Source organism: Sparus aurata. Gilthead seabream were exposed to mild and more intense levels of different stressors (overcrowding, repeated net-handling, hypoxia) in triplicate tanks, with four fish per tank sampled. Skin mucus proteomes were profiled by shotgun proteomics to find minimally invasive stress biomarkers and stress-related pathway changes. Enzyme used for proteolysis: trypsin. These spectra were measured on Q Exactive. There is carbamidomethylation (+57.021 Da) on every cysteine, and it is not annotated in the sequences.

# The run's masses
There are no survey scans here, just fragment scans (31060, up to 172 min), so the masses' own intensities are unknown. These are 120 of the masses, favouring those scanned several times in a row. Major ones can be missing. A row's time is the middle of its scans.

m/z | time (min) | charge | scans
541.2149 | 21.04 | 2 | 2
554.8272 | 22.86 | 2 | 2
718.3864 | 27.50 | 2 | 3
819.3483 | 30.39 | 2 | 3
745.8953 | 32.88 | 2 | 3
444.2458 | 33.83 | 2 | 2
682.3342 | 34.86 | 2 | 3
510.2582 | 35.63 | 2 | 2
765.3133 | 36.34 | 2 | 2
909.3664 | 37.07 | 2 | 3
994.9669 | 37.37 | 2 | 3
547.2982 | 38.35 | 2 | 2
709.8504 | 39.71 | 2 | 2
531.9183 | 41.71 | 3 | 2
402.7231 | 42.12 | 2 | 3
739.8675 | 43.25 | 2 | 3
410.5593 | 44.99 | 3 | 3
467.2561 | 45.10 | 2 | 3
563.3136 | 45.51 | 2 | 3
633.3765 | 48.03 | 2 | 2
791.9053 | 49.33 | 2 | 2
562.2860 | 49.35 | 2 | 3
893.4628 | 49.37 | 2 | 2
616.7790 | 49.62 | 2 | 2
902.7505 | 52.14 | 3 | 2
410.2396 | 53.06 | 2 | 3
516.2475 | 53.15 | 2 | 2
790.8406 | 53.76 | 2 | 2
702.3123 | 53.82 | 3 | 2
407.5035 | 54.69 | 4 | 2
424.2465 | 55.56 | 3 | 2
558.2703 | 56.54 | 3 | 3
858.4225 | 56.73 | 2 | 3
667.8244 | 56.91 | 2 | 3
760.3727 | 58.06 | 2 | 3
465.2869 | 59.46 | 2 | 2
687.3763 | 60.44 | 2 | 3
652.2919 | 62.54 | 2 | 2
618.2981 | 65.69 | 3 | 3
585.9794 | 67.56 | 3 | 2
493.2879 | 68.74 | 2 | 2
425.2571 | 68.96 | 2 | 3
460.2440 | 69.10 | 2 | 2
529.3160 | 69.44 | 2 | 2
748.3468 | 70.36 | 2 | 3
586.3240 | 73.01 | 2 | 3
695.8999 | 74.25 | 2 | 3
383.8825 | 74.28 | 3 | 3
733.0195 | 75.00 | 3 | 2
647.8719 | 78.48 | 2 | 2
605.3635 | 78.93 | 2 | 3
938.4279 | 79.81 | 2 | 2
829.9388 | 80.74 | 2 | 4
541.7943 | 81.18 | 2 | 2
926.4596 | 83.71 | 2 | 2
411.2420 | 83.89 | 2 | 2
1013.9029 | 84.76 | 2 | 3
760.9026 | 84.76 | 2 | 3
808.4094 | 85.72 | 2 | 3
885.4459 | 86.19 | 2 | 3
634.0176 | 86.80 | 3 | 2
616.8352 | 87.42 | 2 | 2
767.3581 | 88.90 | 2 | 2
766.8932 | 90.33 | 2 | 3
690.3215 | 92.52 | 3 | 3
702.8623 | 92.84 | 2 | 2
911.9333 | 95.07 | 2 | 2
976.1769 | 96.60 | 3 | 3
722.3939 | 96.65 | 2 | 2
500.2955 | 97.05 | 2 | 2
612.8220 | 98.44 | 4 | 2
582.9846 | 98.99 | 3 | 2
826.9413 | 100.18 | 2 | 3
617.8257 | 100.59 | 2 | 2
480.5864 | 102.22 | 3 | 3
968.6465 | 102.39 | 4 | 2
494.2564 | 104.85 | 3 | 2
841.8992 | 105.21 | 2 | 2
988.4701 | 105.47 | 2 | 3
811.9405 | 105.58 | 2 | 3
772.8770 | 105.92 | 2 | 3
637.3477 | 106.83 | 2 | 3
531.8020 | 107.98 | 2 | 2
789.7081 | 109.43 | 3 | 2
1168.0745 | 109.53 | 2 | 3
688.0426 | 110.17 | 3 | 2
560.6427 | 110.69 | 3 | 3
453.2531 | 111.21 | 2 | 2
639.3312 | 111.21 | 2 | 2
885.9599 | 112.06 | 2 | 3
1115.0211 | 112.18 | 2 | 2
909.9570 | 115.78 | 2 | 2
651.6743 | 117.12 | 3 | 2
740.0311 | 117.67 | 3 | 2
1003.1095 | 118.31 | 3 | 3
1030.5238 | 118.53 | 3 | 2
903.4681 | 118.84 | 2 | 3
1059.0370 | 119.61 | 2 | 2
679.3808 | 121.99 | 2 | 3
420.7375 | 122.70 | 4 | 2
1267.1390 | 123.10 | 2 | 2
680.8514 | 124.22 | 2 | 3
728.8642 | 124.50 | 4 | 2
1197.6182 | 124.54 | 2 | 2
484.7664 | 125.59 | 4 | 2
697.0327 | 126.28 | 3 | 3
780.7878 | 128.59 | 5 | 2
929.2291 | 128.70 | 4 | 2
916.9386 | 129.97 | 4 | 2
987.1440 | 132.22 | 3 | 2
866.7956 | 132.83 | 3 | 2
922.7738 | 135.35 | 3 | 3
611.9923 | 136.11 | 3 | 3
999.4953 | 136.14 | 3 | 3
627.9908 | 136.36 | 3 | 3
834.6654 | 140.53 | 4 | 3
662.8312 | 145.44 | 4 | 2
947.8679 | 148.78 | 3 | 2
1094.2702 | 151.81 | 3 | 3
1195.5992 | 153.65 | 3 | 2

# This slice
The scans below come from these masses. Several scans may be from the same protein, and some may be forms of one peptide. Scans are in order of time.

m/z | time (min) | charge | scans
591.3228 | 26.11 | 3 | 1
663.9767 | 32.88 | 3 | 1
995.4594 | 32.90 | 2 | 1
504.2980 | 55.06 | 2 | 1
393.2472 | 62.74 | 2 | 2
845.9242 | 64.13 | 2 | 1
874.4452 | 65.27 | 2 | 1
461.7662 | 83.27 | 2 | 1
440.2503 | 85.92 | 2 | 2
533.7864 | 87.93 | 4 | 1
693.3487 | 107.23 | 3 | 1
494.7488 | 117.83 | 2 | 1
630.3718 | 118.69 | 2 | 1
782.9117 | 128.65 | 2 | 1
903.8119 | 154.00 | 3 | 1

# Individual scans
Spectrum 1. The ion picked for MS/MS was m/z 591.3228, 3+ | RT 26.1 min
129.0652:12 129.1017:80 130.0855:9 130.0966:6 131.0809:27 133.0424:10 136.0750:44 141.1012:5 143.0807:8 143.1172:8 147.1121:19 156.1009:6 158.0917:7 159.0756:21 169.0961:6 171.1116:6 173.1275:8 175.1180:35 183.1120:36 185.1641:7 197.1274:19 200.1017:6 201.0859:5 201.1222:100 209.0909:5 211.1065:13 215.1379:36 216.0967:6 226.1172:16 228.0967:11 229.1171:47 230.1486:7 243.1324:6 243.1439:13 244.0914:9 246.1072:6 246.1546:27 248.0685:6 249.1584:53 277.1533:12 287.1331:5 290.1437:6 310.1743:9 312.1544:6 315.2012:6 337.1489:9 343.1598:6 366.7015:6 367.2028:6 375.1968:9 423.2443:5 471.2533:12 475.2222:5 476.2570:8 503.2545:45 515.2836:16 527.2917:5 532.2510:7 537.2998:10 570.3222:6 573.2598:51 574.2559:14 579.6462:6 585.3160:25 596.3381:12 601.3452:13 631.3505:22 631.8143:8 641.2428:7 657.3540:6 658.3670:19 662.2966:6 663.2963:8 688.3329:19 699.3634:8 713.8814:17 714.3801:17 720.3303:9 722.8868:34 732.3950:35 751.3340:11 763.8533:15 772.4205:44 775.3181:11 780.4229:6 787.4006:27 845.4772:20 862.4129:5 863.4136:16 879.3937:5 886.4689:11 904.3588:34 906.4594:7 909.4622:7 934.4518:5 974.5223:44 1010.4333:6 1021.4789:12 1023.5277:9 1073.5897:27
Peptide call: EVVENKVEITKQEAR - firm
From: Proteasome subunit beta type-4 (N3, A0A024CHG3)
Assignments: 158.0917 = y1-NH3 | 175.1180 = y1 | 197.1274 = int(IT-H2O) | 201.0859 = int(EA) | 201.1222 = a2 | 211.1065 = b2-H2O | 215.1379 = int(IT) | 216.0967 = int(EN-CO) | 229.1171 = b2 | 230.1486 = int(TK) | 243.1324 = int(EI) | 243.1439 = int(NK) | 244.0914 = int(EN) | 246.1546 = y2 | 310.1743 = b3-H2O | 343.1598 = int(VEN) | 366.7015 = y6^2 | 375.1968 = y3 | 423.2443 = y7^2 | 471.2533 = int(VENK) | 503.2545 = y4 | 515.2836 = y13^3 | 537.2998 = y9^2 | 585.3160 = parent-H2O^3 | 601.3452 = y10^2 | 631.3505 = y5 | 658.3670 = y11^2 | 699.3634 = b6 | 713.8814 = y12-H2O^2 | 714.3801 = y6-H2O | 722.8868 = y12^2 | 732.3950 = y6 | 772.4205 = y13^2 | 780.4229 = b7-H2O | 845.4772 = y7 | 909.4622 = b8-H2O | 974.5223 = y8 | 1023.5277 = b9-NH3 | 1073.5897 = y9

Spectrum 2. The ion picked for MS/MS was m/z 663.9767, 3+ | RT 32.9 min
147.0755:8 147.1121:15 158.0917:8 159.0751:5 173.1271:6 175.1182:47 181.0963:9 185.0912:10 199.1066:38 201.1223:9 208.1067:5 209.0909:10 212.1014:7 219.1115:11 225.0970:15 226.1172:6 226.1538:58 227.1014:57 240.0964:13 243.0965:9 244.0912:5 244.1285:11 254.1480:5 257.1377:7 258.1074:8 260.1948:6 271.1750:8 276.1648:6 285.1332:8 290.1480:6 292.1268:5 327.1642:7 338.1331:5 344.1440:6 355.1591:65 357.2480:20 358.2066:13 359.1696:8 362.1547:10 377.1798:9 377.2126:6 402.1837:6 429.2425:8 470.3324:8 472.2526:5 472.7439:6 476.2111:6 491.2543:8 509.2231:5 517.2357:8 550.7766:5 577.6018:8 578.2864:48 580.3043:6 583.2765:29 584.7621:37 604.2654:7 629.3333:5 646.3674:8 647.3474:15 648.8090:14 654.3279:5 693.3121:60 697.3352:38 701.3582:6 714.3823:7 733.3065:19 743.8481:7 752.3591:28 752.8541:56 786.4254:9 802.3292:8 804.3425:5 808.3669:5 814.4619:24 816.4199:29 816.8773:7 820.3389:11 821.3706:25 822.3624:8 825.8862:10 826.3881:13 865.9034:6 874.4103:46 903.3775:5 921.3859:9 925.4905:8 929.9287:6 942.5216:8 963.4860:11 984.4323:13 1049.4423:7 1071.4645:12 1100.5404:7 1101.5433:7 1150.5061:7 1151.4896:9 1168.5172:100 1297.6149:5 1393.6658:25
Peptide call: (ac)-AEPEQPKPSYQDSNTTR - firm
From: Deoxycytidylate deaminase (DCTD, A0A671VX20)
Assignments: 158.0917 = y1-NH3 | 175.1182 = y1 | 185.0912 = int(PS) | 199.1066 = int(EP-CO) | 209.0909 = int(EP-H2O) | 226.1172 = int(QP) | 226.1538 = int(PK) | 227.1014 = int(EP) | 240.0964 = int(EQ-H2O) | 243.0965 = b2 | 244.0912 = int(QD) | 258.1074 = int(EQ) | 276.1648 = y2 | 292.1268 = int(YQ) | 355.1591 = int(PEQ) | 377.2126 = y3 | 402.1837 = y7-H2O^2 | 476.2111 = int(PSYQ) | 491.2543 = y4 | 578.2864 = y5 | 580.3043 = int(PEQPK) | 583.2765 = y15^3 | 584.7621 = y10^2 | 648.8090 = y11^2 | 693.3121 = y6 | 697.3352 = y12^2 | 701.3582 = int(PKPSYQ) | 752.3591 = y13-H2O^2 | 752.8541 = y13-NH3^2 | 804.3425 = y7-NH3 | 816.8773 = y14-H2O^2 | 821.3706 = y7 | 825.8862 = y14^2 | 826.3881 = y14^2 iso1 | 865.9034 = y15-NH3^2 | 874.4103 = y15^2 | 929.9287 = y16-H2O^2 | 984.4323 = y8 | 1071.4645 = y9 | 1150.5061 = y10-H2O | 1151.4896 = y10-NH3 | 1168.5172 = y10 | 1393.6658 = y12

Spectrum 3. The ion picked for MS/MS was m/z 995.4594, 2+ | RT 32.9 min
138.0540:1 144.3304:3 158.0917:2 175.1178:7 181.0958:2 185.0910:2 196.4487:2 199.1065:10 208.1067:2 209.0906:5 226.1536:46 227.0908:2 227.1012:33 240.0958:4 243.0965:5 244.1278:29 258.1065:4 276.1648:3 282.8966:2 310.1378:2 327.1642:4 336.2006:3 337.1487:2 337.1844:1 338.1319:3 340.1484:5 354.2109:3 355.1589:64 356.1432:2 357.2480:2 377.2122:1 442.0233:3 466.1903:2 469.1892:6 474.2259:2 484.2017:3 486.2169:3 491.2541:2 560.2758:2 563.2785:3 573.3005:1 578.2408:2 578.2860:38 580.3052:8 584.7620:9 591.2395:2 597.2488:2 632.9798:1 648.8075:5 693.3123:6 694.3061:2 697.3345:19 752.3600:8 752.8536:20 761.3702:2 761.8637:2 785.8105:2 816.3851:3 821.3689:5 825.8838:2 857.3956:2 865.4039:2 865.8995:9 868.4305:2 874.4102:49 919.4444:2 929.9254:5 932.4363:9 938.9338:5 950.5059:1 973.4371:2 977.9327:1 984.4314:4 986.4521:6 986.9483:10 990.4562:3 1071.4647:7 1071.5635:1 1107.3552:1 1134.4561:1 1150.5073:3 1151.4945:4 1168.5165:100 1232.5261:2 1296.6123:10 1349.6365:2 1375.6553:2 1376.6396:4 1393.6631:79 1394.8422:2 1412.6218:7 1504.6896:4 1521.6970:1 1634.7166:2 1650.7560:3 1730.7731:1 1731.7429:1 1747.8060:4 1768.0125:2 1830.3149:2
The same neutral mass as scan 2, at another charge and at about the same time. Recurring here: that scan's y9, y10, y10^2, y11^2, y12, y12^2, y14^2 and y15^2.
Peptide call: (ac)-AEPEQPKPSYQDSNTTR - firm
From: Deoxycytidylate deaminase (DCTD, A0A671VX20)
Assignments: 158.0917 = y1-NH3 | 175.1178 = y1 | 185.0910 = int(PS) | 199.1065 = int(EP-CO) | 209.0906 = int(EP-H2O) | 226.1536 = int(PK) | 227.1012 = int(EP) | 240.0958 = int(EQ-H2O) | 243.0965 = b2 | 258.1065 = int(EQ) | 276.1648 = y2 | 337.1487 = int(PEQ-H2O) | 338.1319 = int(EPE-H2O) | 340.1484 = b3 | 354.2109 = int(QPK) | 355.1589 = int(PEQ) | 356.1432 = int(EPE) | 377.2122 = y3 | 469.1892 = b4 | 474.2259 = y4-NH3 | 484.2017 = y8-NH3^2 | 491.2541 = y4 | 560.2758 = y5-H2O | 573.3005 = int(PKPSY) | 578.2860 = y5 | 580.3052 = int(PEQPK) | 584.7620 = y10^2 | 591.2395 = int(PSYQD) | 597.2488 = b5 | 648.8075 = y11^2 | 693.3123 = y6 | 694.3061 = b6 | 697.3345 = y12^2 | 752.3600 = y13-H2O^2 | 752.8536 = y13-NH3^2 | 761.3702 = y13^2 | 821.3689 = y7 | 825.8838 = y14^2 | 865.4039 = y15-H2O^2 | 865.8995 = y15-NH3^2 | 874.4102 = y15^2 | 919.4444 = b8 | 929.9254 = y16-H2O^2 | 938.9338 = y16^2 | 984.4314 = y8 | 986.4521 = parent-H2O^2 | 986.9483 = parent-NH3^2 | 1071.4647 = y9 | 1150.5073 = y10-H2O | 1151.4945 = y10-NH3 | 1168.5165 = y10 | 1296.6123 = y11 | 1375.6553 = y12-H2O | 1376.6396 = y12-NH3 | 1393.6631 = y12 | 1412.6218 = b12 | 1504.6896 = y13-NH3 | 1650.7560 = y14 | 1730.7731 = y15-NH3 | 1747.8060 = y15

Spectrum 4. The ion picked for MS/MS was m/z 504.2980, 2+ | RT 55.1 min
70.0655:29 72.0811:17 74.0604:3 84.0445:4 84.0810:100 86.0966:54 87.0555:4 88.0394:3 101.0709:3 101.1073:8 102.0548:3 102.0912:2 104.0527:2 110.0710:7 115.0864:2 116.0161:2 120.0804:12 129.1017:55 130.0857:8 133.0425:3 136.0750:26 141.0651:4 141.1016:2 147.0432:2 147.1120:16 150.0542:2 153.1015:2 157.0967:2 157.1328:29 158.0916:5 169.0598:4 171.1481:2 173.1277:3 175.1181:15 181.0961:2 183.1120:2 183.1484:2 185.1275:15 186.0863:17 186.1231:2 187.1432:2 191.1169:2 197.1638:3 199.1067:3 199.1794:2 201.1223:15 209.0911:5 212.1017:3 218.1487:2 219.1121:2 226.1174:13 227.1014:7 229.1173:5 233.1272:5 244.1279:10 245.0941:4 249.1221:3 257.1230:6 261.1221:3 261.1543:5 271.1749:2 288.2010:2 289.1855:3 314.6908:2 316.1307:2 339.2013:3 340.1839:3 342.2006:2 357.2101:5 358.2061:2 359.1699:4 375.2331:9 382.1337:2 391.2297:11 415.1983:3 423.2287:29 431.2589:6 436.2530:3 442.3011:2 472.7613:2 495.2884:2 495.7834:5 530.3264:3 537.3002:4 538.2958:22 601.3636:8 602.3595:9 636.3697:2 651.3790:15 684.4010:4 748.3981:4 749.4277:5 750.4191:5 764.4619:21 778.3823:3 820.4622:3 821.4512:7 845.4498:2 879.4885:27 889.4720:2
Peptide call: KDLLYSIR - firm
From: Large ribosomal subunit protein uL29 (RPL35, A0A671U4S3)
Assignments: 84.0810 = imm K-NH3 | 86.0966 = imm L/I | 88.0394 = imm D | 101.1073 = a1 | 136.0750 = imm Y | 158.0916 = y1-NH3 | 175.1181 = y1 | 226.1174 = b2-H2O | 227.1014 = b2-NH3 | 244.1279 = b2 | 271.1749 = y2-NH3 | 288.2010 = y2 | 339.2013 = b3-H2O | 340.1839 = b3-NH3 | 342.2006 = int(DLL) | 357.2101 = b3 | 358.2061 = y3-NH3 | 375.2331 = y3 | 495.2884 = parent-H2O^2 | 495.7834 = parent-NH3^2 | 538.2958 = y4 | 651.3790 = y5 | 764.4619 = y6 | 879.4885 = y7
Probably mixed in: ALANVTFAAK, charge 2, m/z 503.29; its peaks: 147.1120 = y1 | 185.1275 = b2 | 218.1487 = y2 | 289.1855 = y3 | 436.2530 = y4 | 537.3002 = y5 | 636.3697 = y6 | 821.4512 = y8

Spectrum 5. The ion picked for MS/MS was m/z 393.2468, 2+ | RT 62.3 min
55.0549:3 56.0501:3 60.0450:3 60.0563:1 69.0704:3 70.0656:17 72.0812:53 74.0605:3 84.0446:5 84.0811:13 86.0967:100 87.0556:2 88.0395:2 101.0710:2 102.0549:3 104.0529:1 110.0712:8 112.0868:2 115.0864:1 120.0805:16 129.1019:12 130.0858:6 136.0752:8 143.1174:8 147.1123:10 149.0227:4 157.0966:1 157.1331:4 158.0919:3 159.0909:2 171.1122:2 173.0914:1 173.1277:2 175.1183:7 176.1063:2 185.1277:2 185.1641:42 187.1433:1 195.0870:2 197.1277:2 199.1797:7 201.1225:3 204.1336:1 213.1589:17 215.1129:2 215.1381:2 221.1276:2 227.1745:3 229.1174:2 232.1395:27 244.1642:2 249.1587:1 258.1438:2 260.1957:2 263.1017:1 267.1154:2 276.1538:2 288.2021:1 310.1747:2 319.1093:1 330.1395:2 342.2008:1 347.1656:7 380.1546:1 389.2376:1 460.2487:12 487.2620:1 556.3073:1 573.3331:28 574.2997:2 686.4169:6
Peptide call: VLLLDGR - firm
From: Large ribosomal subunit protein uL13 (RPL13A, A0A671TW57)
Assignments: 72.0812 = imm V | 86.0967 = imm L/I | 88.0395 = imm D | 112.0868 = imm R-NH3 | 158.0919 = y1-NH3 | 175.1183 = y1 | 185.1641 = a2 | 199.1797 = int(LL-CO) | 201.1225 = int(LD-CO) | 213.1589 = b2 | 215.1129 = y2-NH3 | 227.1745 = int(LL) | 229.1174 = int(LD) | 232.1395 = y2 | 330.1395 = y3-NH3 | 342.2008 = int(LLD) | 347.1656 = y3 | 460.2487 = y4 | 556.3073 = y5-NH3 | 573.3331 = y5 | 686.4169 = y6

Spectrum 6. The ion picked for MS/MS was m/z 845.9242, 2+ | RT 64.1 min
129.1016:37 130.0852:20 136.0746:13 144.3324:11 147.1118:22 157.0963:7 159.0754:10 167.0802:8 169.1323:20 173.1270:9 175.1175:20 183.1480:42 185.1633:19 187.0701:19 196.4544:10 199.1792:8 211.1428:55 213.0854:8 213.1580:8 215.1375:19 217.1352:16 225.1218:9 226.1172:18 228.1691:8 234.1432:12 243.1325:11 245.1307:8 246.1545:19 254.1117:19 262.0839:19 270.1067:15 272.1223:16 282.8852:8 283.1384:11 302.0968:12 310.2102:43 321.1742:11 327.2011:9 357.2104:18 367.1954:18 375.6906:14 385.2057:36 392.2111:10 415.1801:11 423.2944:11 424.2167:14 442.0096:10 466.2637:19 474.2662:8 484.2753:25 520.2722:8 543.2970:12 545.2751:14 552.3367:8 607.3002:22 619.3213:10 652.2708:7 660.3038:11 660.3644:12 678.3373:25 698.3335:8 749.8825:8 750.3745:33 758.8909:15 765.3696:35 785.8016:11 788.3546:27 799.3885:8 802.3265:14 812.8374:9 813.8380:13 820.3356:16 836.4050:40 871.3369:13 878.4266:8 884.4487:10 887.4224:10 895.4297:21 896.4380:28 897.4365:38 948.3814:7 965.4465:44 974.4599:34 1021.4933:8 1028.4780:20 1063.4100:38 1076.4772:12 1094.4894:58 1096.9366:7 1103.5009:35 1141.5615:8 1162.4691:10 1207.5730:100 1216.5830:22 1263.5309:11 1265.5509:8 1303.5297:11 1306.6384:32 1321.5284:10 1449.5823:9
Peptide call: SSPLVLEEASASQASSK - firm
From: ATP-binding cassette sub-family F member 3 (ABCF3, A0A671TF75)
Assignments: 129.1016 = y1-H2O | 130.0852 = y1-NH3 | 147.1118 = y1 | 234.1432 = y2 | 254.1117 = b3-H2O | 272.1223 = b3 | 310.2102 = int(PLV) | 321.1742 = y3 | 357.2104 = a4 | 367.1954 = b4-H2O | 385.2057 = b4 | 392.2111 = y4 | 423.2944 = int(PLVL) | 466.2637 = b5-H2O | 484.2753 = b5 | 520.2722 = y5 | 552.3367 = int(PLVLE) | 607.3002 = y6 | 678.3373 = y7 | 749.8825 = y15-H2O^2 | 750.3745 = y15-NH3^2 | 758.8909 = y15^2 | 765.3696 = y8 | 836.4050 = y9 | 965.4465 = y10 | 1076.4772 = y11-H2O | 1094.4894 = y11 | 1207.5730 = y12 | 1306.6384 = y13

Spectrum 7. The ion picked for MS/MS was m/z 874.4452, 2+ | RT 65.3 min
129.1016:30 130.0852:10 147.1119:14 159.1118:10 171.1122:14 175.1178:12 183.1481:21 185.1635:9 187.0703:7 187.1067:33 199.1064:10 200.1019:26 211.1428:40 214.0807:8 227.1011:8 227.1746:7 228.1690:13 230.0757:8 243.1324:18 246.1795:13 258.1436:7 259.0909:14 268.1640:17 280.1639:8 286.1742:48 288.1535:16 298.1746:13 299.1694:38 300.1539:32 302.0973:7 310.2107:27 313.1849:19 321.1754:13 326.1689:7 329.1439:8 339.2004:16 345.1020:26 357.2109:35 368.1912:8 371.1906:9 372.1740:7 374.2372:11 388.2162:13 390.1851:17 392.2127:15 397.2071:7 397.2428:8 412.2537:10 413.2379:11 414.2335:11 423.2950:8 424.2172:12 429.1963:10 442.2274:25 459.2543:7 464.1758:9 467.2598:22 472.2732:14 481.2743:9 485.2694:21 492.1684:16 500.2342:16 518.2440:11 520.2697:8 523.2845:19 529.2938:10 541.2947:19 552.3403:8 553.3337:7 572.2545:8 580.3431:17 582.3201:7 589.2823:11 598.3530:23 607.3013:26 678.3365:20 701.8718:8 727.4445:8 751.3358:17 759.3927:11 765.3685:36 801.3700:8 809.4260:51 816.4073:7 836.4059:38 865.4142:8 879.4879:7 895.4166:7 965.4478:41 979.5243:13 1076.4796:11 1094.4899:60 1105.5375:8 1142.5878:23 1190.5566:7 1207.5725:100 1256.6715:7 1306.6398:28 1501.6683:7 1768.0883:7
Against scan 6, this peptide measures about 57.04 Da heavier. Recurring here: scan 6's y6, y7, y8, y9, y10, y11, y12 and y13.
Peptide call: GSSPLVLEEASASQASSK - good
From: ATP-binding cassette sub-family F member 3 (ABCF3, A0A671TF75)
Assignments: 129.1016 = y1-H2O | 130.0852 = y1-NH3 | 147.1119 = y1 | 214.0807 = b3-H2O | 280.1639 = int(SPL-H2O) | 298.1746 = int(SPL) | 310.2107 = int(PLV) | 321.1754 = y3 | 329.1439 = b4 | 372.1740 = int(LEE) | 392.2127 = y4 | 397.2428 = int(SPLV) | 414.2335 = a5 | 423.2950 = int(PLVL) | 424.2172 = b5-H2O | 442.2274 = b5 | 520.2697 = y5 | 523.2845 = b6-H2O | 541.2947 = b6 | 607.3013 = y6 | 678.3365 = y7 | 765.3685 = y8 | 836.4059 = y9 | 965.4478 = y10 | 1076.4796 = y11-H2O | 1094.4899 = y11 | 1190.5566 = y12-NH3 | 1207.5725 = y12 | 1306.6398 = y13
Probably mixed in: DNDFIYHDRVPEVK, charge 2, m/z 873.92; its peaks: 230.0757 = b2 | 246.1795 = y2 | 345.1020 = b3 | 472.2732 = y4 | 492.1684 = b4 | 727.4445 = y6 | 979.5243 = y8 | 1142.5878 = y9 | 1501.6683 = b12

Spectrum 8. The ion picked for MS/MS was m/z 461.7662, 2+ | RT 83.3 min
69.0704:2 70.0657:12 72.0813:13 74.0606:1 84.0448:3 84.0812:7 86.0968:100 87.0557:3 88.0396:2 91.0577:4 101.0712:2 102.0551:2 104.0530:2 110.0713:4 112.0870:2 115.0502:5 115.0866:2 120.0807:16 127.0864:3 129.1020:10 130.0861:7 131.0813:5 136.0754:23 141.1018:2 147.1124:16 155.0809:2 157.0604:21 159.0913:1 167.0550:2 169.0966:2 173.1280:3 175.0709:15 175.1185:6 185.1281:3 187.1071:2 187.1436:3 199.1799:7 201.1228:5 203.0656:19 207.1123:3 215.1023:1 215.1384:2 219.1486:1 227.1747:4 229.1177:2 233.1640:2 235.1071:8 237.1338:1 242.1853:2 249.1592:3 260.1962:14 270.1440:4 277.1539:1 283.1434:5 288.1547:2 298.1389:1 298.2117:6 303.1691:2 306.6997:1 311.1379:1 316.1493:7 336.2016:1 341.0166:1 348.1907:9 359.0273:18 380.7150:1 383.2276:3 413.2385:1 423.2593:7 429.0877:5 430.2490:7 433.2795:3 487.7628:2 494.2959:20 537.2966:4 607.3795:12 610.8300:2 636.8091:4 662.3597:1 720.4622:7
Peptide call: SDLIAYIK - firm
From: Cytochrome c, somatic (CYCS, A0A2D1CH23)
Assignments: 84.0812 = imm K-NH3 | 86.0968 = imm L/I | 88.0396 = imm D | 129.1020 = y1-H2O | 130.0861 = y1-NH3 | 136.0754 = imm Y | 147.1124 = y1 | 175.0709 = a2 | 185.1281 = int(IA) | 199.1799 = int(LI-CO) | 201.1228 = int(DL-CO) | 203.0656 = b2 | 207.1123 = int(AY-CO) | 227.1747 = int(LI) | 229.1177 = int(DL) | 235.1071 = int(AY) | 242.1853 = y2-H2O | 249.1592 = int(YI-CO) | 260.1962 = y2 | 277.1539 = int(YI) | 288.1547 = a3 | 298.1389 = b3-H2O | 298.2117 = int(LIA) | 316.1493 = b3 | 348.1907 = int(IAY) | 413.2385 = int(DLIA) | 423.2593 = y3 | 494.2959 = y4 | 607.3795 = y5 | 720.4622 = y6

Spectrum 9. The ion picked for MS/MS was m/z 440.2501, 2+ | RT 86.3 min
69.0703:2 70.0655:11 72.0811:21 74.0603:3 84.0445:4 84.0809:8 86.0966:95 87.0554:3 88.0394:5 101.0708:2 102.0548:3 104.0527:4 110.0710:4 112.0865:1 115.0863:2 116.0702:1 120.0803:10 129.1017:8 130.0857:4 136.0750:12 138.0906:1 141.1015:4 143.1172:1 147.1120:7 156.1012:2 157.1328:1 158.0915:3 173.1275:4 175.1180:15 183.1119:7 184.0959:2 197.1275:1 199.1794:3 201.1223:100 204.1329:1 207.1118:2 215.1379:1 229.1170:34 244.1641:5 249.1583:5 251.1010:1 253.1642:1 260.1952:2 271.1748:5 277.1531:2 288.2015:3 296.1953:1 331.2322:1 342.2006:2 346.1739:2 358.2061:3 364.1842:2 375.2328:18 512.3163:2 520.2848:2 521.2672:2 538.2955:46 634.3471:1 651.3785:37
Compared with scan 4, the neutral mass is about 128.10 Da lighter. Shared peaks include that scan's y1, y2, y3, y4 and y5. Moved by the same mass: that scan's b3 to 229.1170 (b2 here).
Peptide call: DLLYSIR - firm
From: Large ribosomal subunit protein uL29 (RPL35, A0A671U4S3)
Assignments: 86.0966 = imm L/I | 88.0394 = a1 | 112.0865 = imm R-NH3 | 136.0750 = imm Y | 158.0915 = y1-NH3 | 175.1180 = y1 | 201.1223 = a2 | 229.1170 = b2 | 249.1583 = int(LY-CO) | 251.1010 = int(YS) | 271.1748 = y2-NH3 | 277.1531 = int(LY) | 288.2015 = y2 | 342.2006 = b3 | 346.1739 = int(LYS-H2O) | 358.2061 = y3-NH3 | 364.1842 = int(LYS) | 375.2328 = y3 | 520.2848 = y4-H2O | 521.2672 = y4-NH3 | 538.2955 = y4 | 634.3471 = y5-NH3 | 651.3785 = y5

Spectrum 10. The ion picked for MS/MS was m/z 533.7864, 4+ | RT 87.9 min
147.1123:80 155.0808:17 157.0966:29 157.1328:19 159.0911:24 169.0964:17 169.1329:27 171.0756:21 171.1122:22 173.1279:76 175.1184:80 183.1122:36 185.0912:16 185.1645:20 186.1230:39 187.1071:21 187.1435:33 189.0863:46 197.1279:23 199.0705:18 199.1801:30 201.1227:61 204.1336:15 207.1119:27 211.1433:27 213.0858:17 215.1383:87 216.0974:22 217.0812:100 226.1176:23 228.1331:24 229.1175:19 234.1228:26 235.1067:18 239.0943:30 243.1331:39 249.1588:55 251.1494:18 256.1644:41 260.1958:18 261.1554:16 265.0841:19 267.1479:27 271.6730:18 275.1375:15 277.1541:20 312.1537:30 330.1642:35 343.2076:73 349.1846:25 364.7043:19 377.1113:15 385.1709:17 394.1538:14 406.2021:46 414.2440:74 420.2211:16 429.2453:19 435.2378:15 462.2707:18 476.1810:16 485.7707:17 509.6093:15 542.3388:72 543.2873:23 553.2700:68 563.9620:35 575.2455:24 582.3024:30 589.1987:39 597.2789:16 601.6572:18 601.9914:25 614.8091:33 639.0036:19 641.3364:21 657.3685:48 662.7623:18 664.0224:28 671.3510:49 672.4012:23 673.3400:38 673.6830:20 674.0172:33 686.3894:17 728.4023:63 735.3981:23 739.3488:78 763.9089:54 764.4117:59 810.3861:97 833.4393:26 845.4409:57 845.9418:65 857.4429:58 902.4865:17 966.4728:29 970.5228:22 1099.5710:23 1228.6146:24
Peptide call: LSEIYGKLEEIEADKAPAR - firm
From: ATP-binding cassette sub-family F member 3 (ABCF3, A0A671TF75)
Assignments: 173.1279 = a2 | 175.1184 = y1 | 183.1122 = b2-H2O | 201.1227 = b2 | 271.6730 = y5^2 | 312.1537 = b3-H2O | 330.1642 = b3 | 343.2076 = y3 | 364.7043 = y7^2 | 414.2440 = y4 | 420.2211 = y8-H2O^2 | 462.2707 = int(IYGK) | 485.7707 = y9^2 | 509.6093 = y14^3 | 542.3388 = y5 | 563.9620 = y15^3 | 601.6572 = y16^3 | 601.9914 = y16^3 iso1 | 614.8091 = y11^2 | 657.3685 = y6 | 671.3510 = y12^2 | 673.6830 = y18^3 | 674.0172 = y18^3 iso1 | 728.4023 = y7 | 735.3981 = y13^2 | 763.9089 = y14^2 | 764.4117 = y14^2 iso1 | 845.4409 = y15^2 | 845.9418 = y15^2 iso1 | 857.4429 = y8 | 970.5228 = y9 | 1099.5710 = y10 | 1228.6146 = y11
Probably mixed in: VGVAWFGSSR, charge 2, m/z 533.28; its peaks: 157.0966 = b2 | 256.1644 = b3 | 349.1846 = y3 | 406.2021 = y4 | 553.2700 = y5 | 739.3488 = y6 | 810.3861 = y7 | 966.4728 = y9

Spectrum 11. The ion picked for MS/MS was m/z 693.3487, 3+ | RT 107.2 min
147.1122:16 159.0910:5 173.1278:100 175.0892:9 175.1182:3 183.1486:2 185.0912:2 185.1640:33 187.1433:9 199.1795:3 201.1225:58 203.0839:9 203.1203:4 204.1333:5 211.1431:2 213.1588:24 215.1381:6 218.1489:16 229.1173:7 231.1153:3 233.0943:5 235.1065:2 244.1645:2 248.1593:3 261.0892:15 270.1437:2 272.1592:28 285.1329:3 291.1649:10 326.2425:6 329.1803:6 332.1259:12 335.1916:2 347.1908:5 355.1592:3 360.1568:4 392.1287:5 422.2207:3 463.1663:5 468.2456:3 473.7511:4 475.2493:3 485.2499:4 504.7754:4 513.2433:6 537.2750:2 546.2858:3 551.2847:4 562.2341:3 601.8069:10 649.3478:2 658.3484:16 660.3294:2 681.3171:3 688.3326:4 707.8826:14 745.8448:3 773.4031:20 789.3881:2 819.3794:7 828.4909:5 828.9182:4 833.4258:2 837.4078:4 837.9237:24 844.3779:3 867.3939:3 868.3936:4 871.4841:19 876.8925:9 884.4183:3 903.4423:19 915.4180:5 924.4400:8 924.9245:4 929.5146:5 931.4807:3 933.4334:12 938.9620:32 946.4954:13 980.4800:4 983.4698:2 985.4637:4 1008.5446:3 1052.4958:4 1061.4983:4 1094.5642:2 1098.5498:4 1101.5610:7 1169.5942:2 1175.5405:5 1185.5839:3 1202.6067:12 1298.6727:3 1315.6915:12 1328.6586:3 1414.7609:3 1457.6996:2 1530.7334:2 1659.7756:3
Peptide call: IVIDFDSINHSGMLNSSTK - firm
From: Deoxycytidylate deaminase (DCTD, A0A671VX20)
Assignments: 147.1122 = y1 | 185.1640 = a2 | 213.1588 = b2 | 248.1593 = y2 | 326.2425 = b3 | 335.1916 = y3 | 422.2207 = y4 | 649.3478 = y6 | 688.3326 = y13^2 | 745.8448 = y14^2 | 819.3794 = y15^2 | 837.4078 = y8 | 876.8925 = y16^2 | 924.4400 = y9 | 924.9245 = y17-NH3^2 | 933.4334 = y17^2 | 1061.4983 = y10 | 1175.5405 = y11

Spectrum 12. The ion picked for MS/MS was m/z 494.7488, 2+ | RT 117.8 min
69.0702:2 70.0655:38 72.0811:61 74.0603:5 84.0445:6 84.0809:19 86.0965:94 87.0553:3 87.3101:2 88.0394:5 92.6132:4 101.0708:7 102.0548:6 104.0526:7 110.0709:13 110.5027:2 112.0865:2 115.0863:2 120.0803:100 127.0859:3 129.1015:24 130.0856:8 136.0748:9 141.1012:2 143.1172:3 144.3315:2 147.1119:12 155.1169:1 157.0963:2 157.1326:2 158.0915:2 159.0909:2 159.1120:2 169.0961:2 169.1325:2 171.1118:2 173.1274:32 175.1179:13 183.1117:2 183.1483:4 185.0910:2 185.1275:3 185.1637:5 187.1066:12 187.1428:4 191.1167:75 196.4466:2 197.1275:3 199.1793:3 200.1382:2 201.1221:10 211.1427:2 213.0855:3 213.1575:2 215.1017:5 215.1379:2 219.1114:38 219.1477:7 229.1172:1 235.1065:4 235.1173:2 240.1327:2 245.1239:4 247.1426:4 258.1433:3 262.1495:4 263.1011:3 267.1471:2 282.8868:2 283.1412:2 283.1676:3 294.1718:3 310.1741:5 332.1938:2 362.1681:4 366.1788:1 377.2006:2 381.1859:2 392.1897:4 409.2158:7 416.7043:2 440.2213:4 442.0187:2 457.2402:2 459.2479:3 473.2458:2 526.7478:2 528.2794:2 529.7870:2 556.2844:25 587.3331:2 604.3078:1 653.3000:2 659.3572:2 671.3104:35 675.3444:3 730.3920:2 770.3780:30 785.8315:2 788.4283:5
Peptide call: AFVDFFSR - firm
From: 3-ketoacyl-CoA reductase (HSD17B12, A0A671XZP5)
Assignments: 72.0811 = imm V | 88.0394 = imm D | 112.0865 = imm R-NH3 | 120.0803 = imm F | 158.0915 = y1-NH3 | 175.1179 = y1 | 187.1066 = int(VD-CO) | 191.1167 = a2 | 215.1017 = int(VD) | 219.1114 = b2 | 219.1477 = int(FV-CO) | 235.1065 = int(FS) | 245.1239 = y2-NH3 | 247.1426 = int(FV) | 262.1495 = y2 | 263.1011 = int(DF) | 362.1681 = int(FVD) | 392.1897 = y3-NH3 | 409.2158 = y3 | 556.2844 = y4 | 653.3000 = y5-H2O | 671.3104 = y5 | 770.3780 = y6

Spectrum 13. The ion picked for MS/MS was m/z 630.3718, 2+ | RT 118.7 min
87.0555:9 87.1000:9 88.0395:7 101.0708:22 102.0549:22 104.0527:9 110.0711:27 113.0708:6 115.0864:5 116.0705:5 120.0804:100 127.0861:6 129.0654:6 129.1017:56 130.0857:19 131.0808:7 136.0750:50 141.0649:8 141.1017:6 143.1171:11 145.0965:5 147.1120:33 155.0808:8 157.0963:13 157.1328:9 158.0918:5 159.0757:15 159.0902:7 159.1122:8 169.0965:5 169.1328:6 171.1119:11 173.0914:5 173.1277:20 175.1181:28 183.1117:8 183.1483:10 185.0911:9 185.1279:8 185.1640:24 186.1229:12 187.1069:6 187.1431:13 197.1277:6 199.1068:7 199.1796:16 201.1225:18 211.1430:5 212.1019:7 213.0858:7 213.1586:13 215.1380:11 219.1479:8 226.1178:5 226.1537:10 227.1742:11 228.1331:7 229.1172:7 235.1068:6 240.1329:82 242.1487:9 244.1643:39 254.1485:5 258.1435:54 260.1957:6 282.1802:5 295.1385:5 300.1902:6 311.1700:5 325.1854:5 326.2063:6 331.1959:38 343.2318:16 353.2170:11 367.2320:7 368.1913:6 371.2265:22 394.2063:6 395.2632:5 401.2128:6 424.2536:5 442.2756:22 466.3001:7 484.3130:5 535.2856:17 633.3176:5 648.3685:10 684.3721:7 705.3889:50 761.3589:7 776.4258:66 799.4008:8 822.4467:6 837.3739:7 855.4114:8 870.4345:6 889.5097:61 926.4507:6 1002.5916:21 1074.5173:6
Peptide call: ASVILAGLGFSPK - firm
From: ATP-binding cassette sub-family F member 3 (ABCF3, A0A671TF75)
Assignments: 101.0708 = int(AG-CO) | 120.0804 = imm F | 129.0654 = int(AG) | 129.1017 = y1-H2O | 130.0857 = y1-NH3 | 131.0808 = a2 | 141.0649 = b2-H2O | 143.1171 = int(GL-CO) | 147.1120 = y1 | 157.0963 = int(SP-CO) | 157.1328 = int(LA-CO) | 159.0757 = b2 | 159.1122 = int(SV-CO) | 169.0965 = int(SV-H2O) | 171.1119 = int(GL) | 185.0911 = int(SP) | 185.1279 = int(LA) | 185.1640 = int(VI-CO) | 187.1069 = int(SV) | 199.1796 = int(IL-CO) | 213.1586 = int(VI) | 226.1537 = y2-H2O | 227.1742 = int(IL) | 228.1331 = int(GLG) | 235.1068 = int(FS) | 240.1329 = b3-H2O | 242.1487 = int(LAG) | 244.1643 = y2 | 258.1435 = b3 | 282.1802 = int(SVI-H2O) | 300.1902 = int(SVI) | 331.1959 = y3 | 343.2318 = a4 | 353.2170 = b4-H2O | 371.2265 = b4 | 466.3001 = b5-H2O | 484.3130 = b5 | 535.2856 = y5 | 648.3685 = y6 | 705.3889 = y7 | 776.4258 = y8 | 889.5097 = y9 | 1002.5916 = y10

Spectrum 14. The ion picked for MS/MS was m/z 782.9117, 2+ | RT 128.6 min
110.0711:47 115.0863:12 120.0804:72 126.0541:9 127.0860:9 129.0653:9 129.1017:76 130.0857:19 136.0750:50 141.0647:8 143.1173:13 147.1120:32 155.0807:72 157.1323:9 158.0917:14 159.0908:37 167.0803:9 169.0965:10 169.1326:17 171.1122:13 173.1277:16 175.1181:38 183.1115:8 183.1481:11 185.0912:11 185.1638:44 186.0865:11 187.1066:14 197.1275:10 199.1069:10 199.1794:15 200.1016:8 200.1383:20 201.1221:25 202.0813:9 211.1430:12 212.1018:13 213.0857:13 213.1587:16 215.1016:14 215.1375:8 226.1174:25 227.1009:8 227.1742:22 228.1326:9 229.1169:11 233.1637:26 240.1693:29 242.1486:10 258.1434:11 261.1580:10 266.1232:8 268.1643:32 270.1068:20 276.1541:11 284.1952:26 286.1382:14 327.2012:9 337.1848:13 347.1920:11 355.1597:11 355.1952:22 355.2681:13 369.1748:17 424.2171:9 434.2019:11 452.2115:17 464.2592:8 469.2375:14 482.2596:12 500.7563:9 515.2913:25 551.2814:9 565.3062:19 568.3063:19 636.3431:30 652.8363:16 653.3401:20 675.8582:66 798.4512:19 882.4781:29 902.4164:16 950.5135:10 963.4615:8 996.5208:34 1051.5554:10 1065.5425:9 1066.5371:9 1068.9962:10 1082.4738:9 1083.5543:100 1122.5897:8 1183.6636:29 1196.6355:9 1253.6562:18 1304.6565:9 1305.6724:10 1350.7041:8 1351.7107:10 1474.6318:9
Peptide call: VDPGISNVFATAAFR - firm
From: Eosinophil peroxidase-like (LOC115581872, A0A671V1D3)
Assignments: 120.0804 = imm F | 158.0917 = y1-NH3 | 175.1181 = y1 | 187.1066 = a2 | 215.1016 = b2 | 258.1434 = int(GIS) | 268.1643 = int(PGI) | 270.1068 = int(DPG) | 355.1952 = int(PGIS) | 369.1748 = b4 | 464.2592 = y4 | 469.2375 = int(PGISN) | 482.2596 = b5 | 551.2814 = b6-H2O | 565.3062 = y5 | 568.3063 = int(PGISNV) | 636.3431 = y6 | 675.8582 = y13^2 | 882.4781 = y8 | 996.5208 = y9 | 1065.5425 = y10-H2O | 1066.5371 = y10-H2O iso1 | 1083.5543 = y10 | 1196.6355 = y11 | 1253.6562 = y12 | 1350.7041 = y13 | 1351.7107 = y13 iso1

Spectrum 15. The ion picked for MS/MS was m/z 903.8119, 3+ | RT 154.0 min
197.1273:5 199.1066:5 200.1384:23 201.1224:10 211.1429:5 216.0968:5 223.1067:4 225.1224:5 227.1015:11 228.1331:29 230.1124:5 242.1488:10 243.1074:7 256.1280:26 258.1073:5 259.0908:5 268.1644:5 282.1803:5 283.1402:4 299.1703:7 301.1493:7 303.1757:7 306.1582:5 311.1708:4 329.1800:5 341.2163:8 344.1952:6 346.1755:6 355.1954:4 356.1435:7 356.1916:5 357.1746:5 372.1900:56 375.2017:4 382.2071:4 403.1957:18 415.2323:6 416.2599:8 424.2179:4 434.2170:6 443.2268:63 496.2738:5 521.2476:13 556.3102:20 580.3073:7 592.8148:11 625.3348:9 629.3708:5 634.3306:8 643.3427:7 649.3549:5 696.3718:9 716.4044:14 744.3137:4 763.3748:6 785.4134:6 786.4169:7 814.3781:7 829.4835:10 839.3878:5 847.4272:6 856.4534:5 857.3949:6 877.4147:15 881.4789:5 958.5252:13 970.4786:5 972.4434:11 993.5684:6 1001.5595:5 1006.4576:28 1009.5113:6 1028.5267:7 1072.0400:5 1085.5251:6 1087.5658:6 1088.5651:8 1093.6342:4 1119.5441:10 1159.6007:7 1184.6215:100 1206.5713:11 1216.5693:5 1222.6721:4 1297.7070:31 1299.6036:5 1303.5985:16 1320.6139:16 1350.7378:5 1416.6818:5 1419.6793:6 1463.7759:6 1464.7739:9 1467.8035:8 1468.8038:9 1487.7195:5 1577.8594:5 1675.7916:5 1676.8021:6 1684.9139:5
Peptide call: (pyro)-QLFALSAAAEEQGILPEELSNVIQR - firm
From: Guanine nucleotide-binding protein G(i) subunit alpha-2 (GNAI2, A0A671VXJ6)
Assignments: 197.1273 = a2 | 199.1066 = int(PE-CO) | 201.1224 = int(LS) | 211.1429 = int(LP) | 225.1224 = b2 | 227.1015 = int(PE) | 230.1124 = int(SAA) | 242.1488 = int(IQ) | 258.1073 = int(EQ) | 259.0908 = int(EE) | 283.1402 = int(SNV-H2O) | 299.1703 = int(QGI) | 301.1493 = int(SNV) | 303.1757 = y2 | 341.2163 = int(VIQ) | 344.1952 = a3 | 356.1435 = int(PEE) | 372.1900 = b3 | 415.2323 = a4 | 416.2599 = y3 | 443.2268 = b4 | 556.3102 = b5 | 592.8148 = y10^2 | 625.3348 = b6-H2O | 629.3708 = y5 | 643.3427 = b6 | 649.3549 = y11^2 | 696.3718 = b7-H2O | 716.4044 = y6 | 785.4134 = b8 | 829.4835 = y7 | 856.4534 = b9 | 958.5252 = y8 | 1087.5658 = y9 | 1088.5651 = y9 iso1 | 1184.6215 = y10 | 1297.7070 = y11 | 1299.6036 = b13 | 1467.8035 = y13 | 1468.8038 = y13 iso1 | 1577.8594 = y14-H2O

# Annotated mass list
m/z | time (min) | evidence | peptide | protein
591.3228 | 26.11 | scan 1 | EVVENKVEITKQEAR | Proteasome subunit beta type-4 (A0A024CHG3)
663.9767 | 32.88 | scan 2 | (ac)-AEPEQPKPSYQDSNTTR | DCTD
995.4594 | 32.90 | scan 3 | (ac)-AEPEQPKPSYQDSNTTR | DCTD
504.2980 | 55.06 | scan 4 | KDLLYSIR | RPL35
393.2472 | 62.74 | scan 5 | VLLLDGR | RPL13A
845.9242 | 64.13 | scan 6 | SSPLVLEEASASQASSK | ABCF3
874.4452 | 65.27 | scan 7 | GSSPLVLEEASASQASSK | ABCF3
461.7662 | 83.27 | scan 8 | SDLIAYIK | CYCS
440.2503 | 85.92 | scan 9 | DLLYSIR | RPL35
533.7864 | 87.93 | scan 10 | LSEIYGKLEEIEADKAPAR | ABCF3
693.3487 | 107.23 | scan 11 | IVIDFDSINHSGMLNSSTK | DCTD
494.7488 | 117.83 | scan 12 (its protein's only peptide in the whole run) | AFVDFFSR | HSD17B12 (rests on one peptide)
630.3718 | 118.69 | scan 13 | ASVILAGLGFSPK | ABCF3
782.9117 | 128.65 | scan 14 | VDPGISNVFATAAFR | Eosinophil peroxidase-like (A0A671V1D3)
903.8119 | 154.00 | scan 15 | (pyro)-QLFALSAAAEEQGILPEELSNVIQR | GNAI2

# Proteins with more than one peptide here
- Scans 2, 3 and 11: 2 peptides of Deoxycytidylate deaminase (DCTD, A0A671VX20). These scans cover residues 2-18 and 173-191 of its 191 residues.
- Scans 4 and 9: 2 peptides of Large ribosomal subunit protein uL29 (RPL35, A0A671U4S3). These scans cover residues 110-117 of its 123 residues.
- Scans 6, 7, 10 and 13: 4 peptides of ATP-binding cassette sub-family F member 3 (ABCF3, A0A671TF75). These scans cover residues 88-105 and 231-262 of its 651 residues.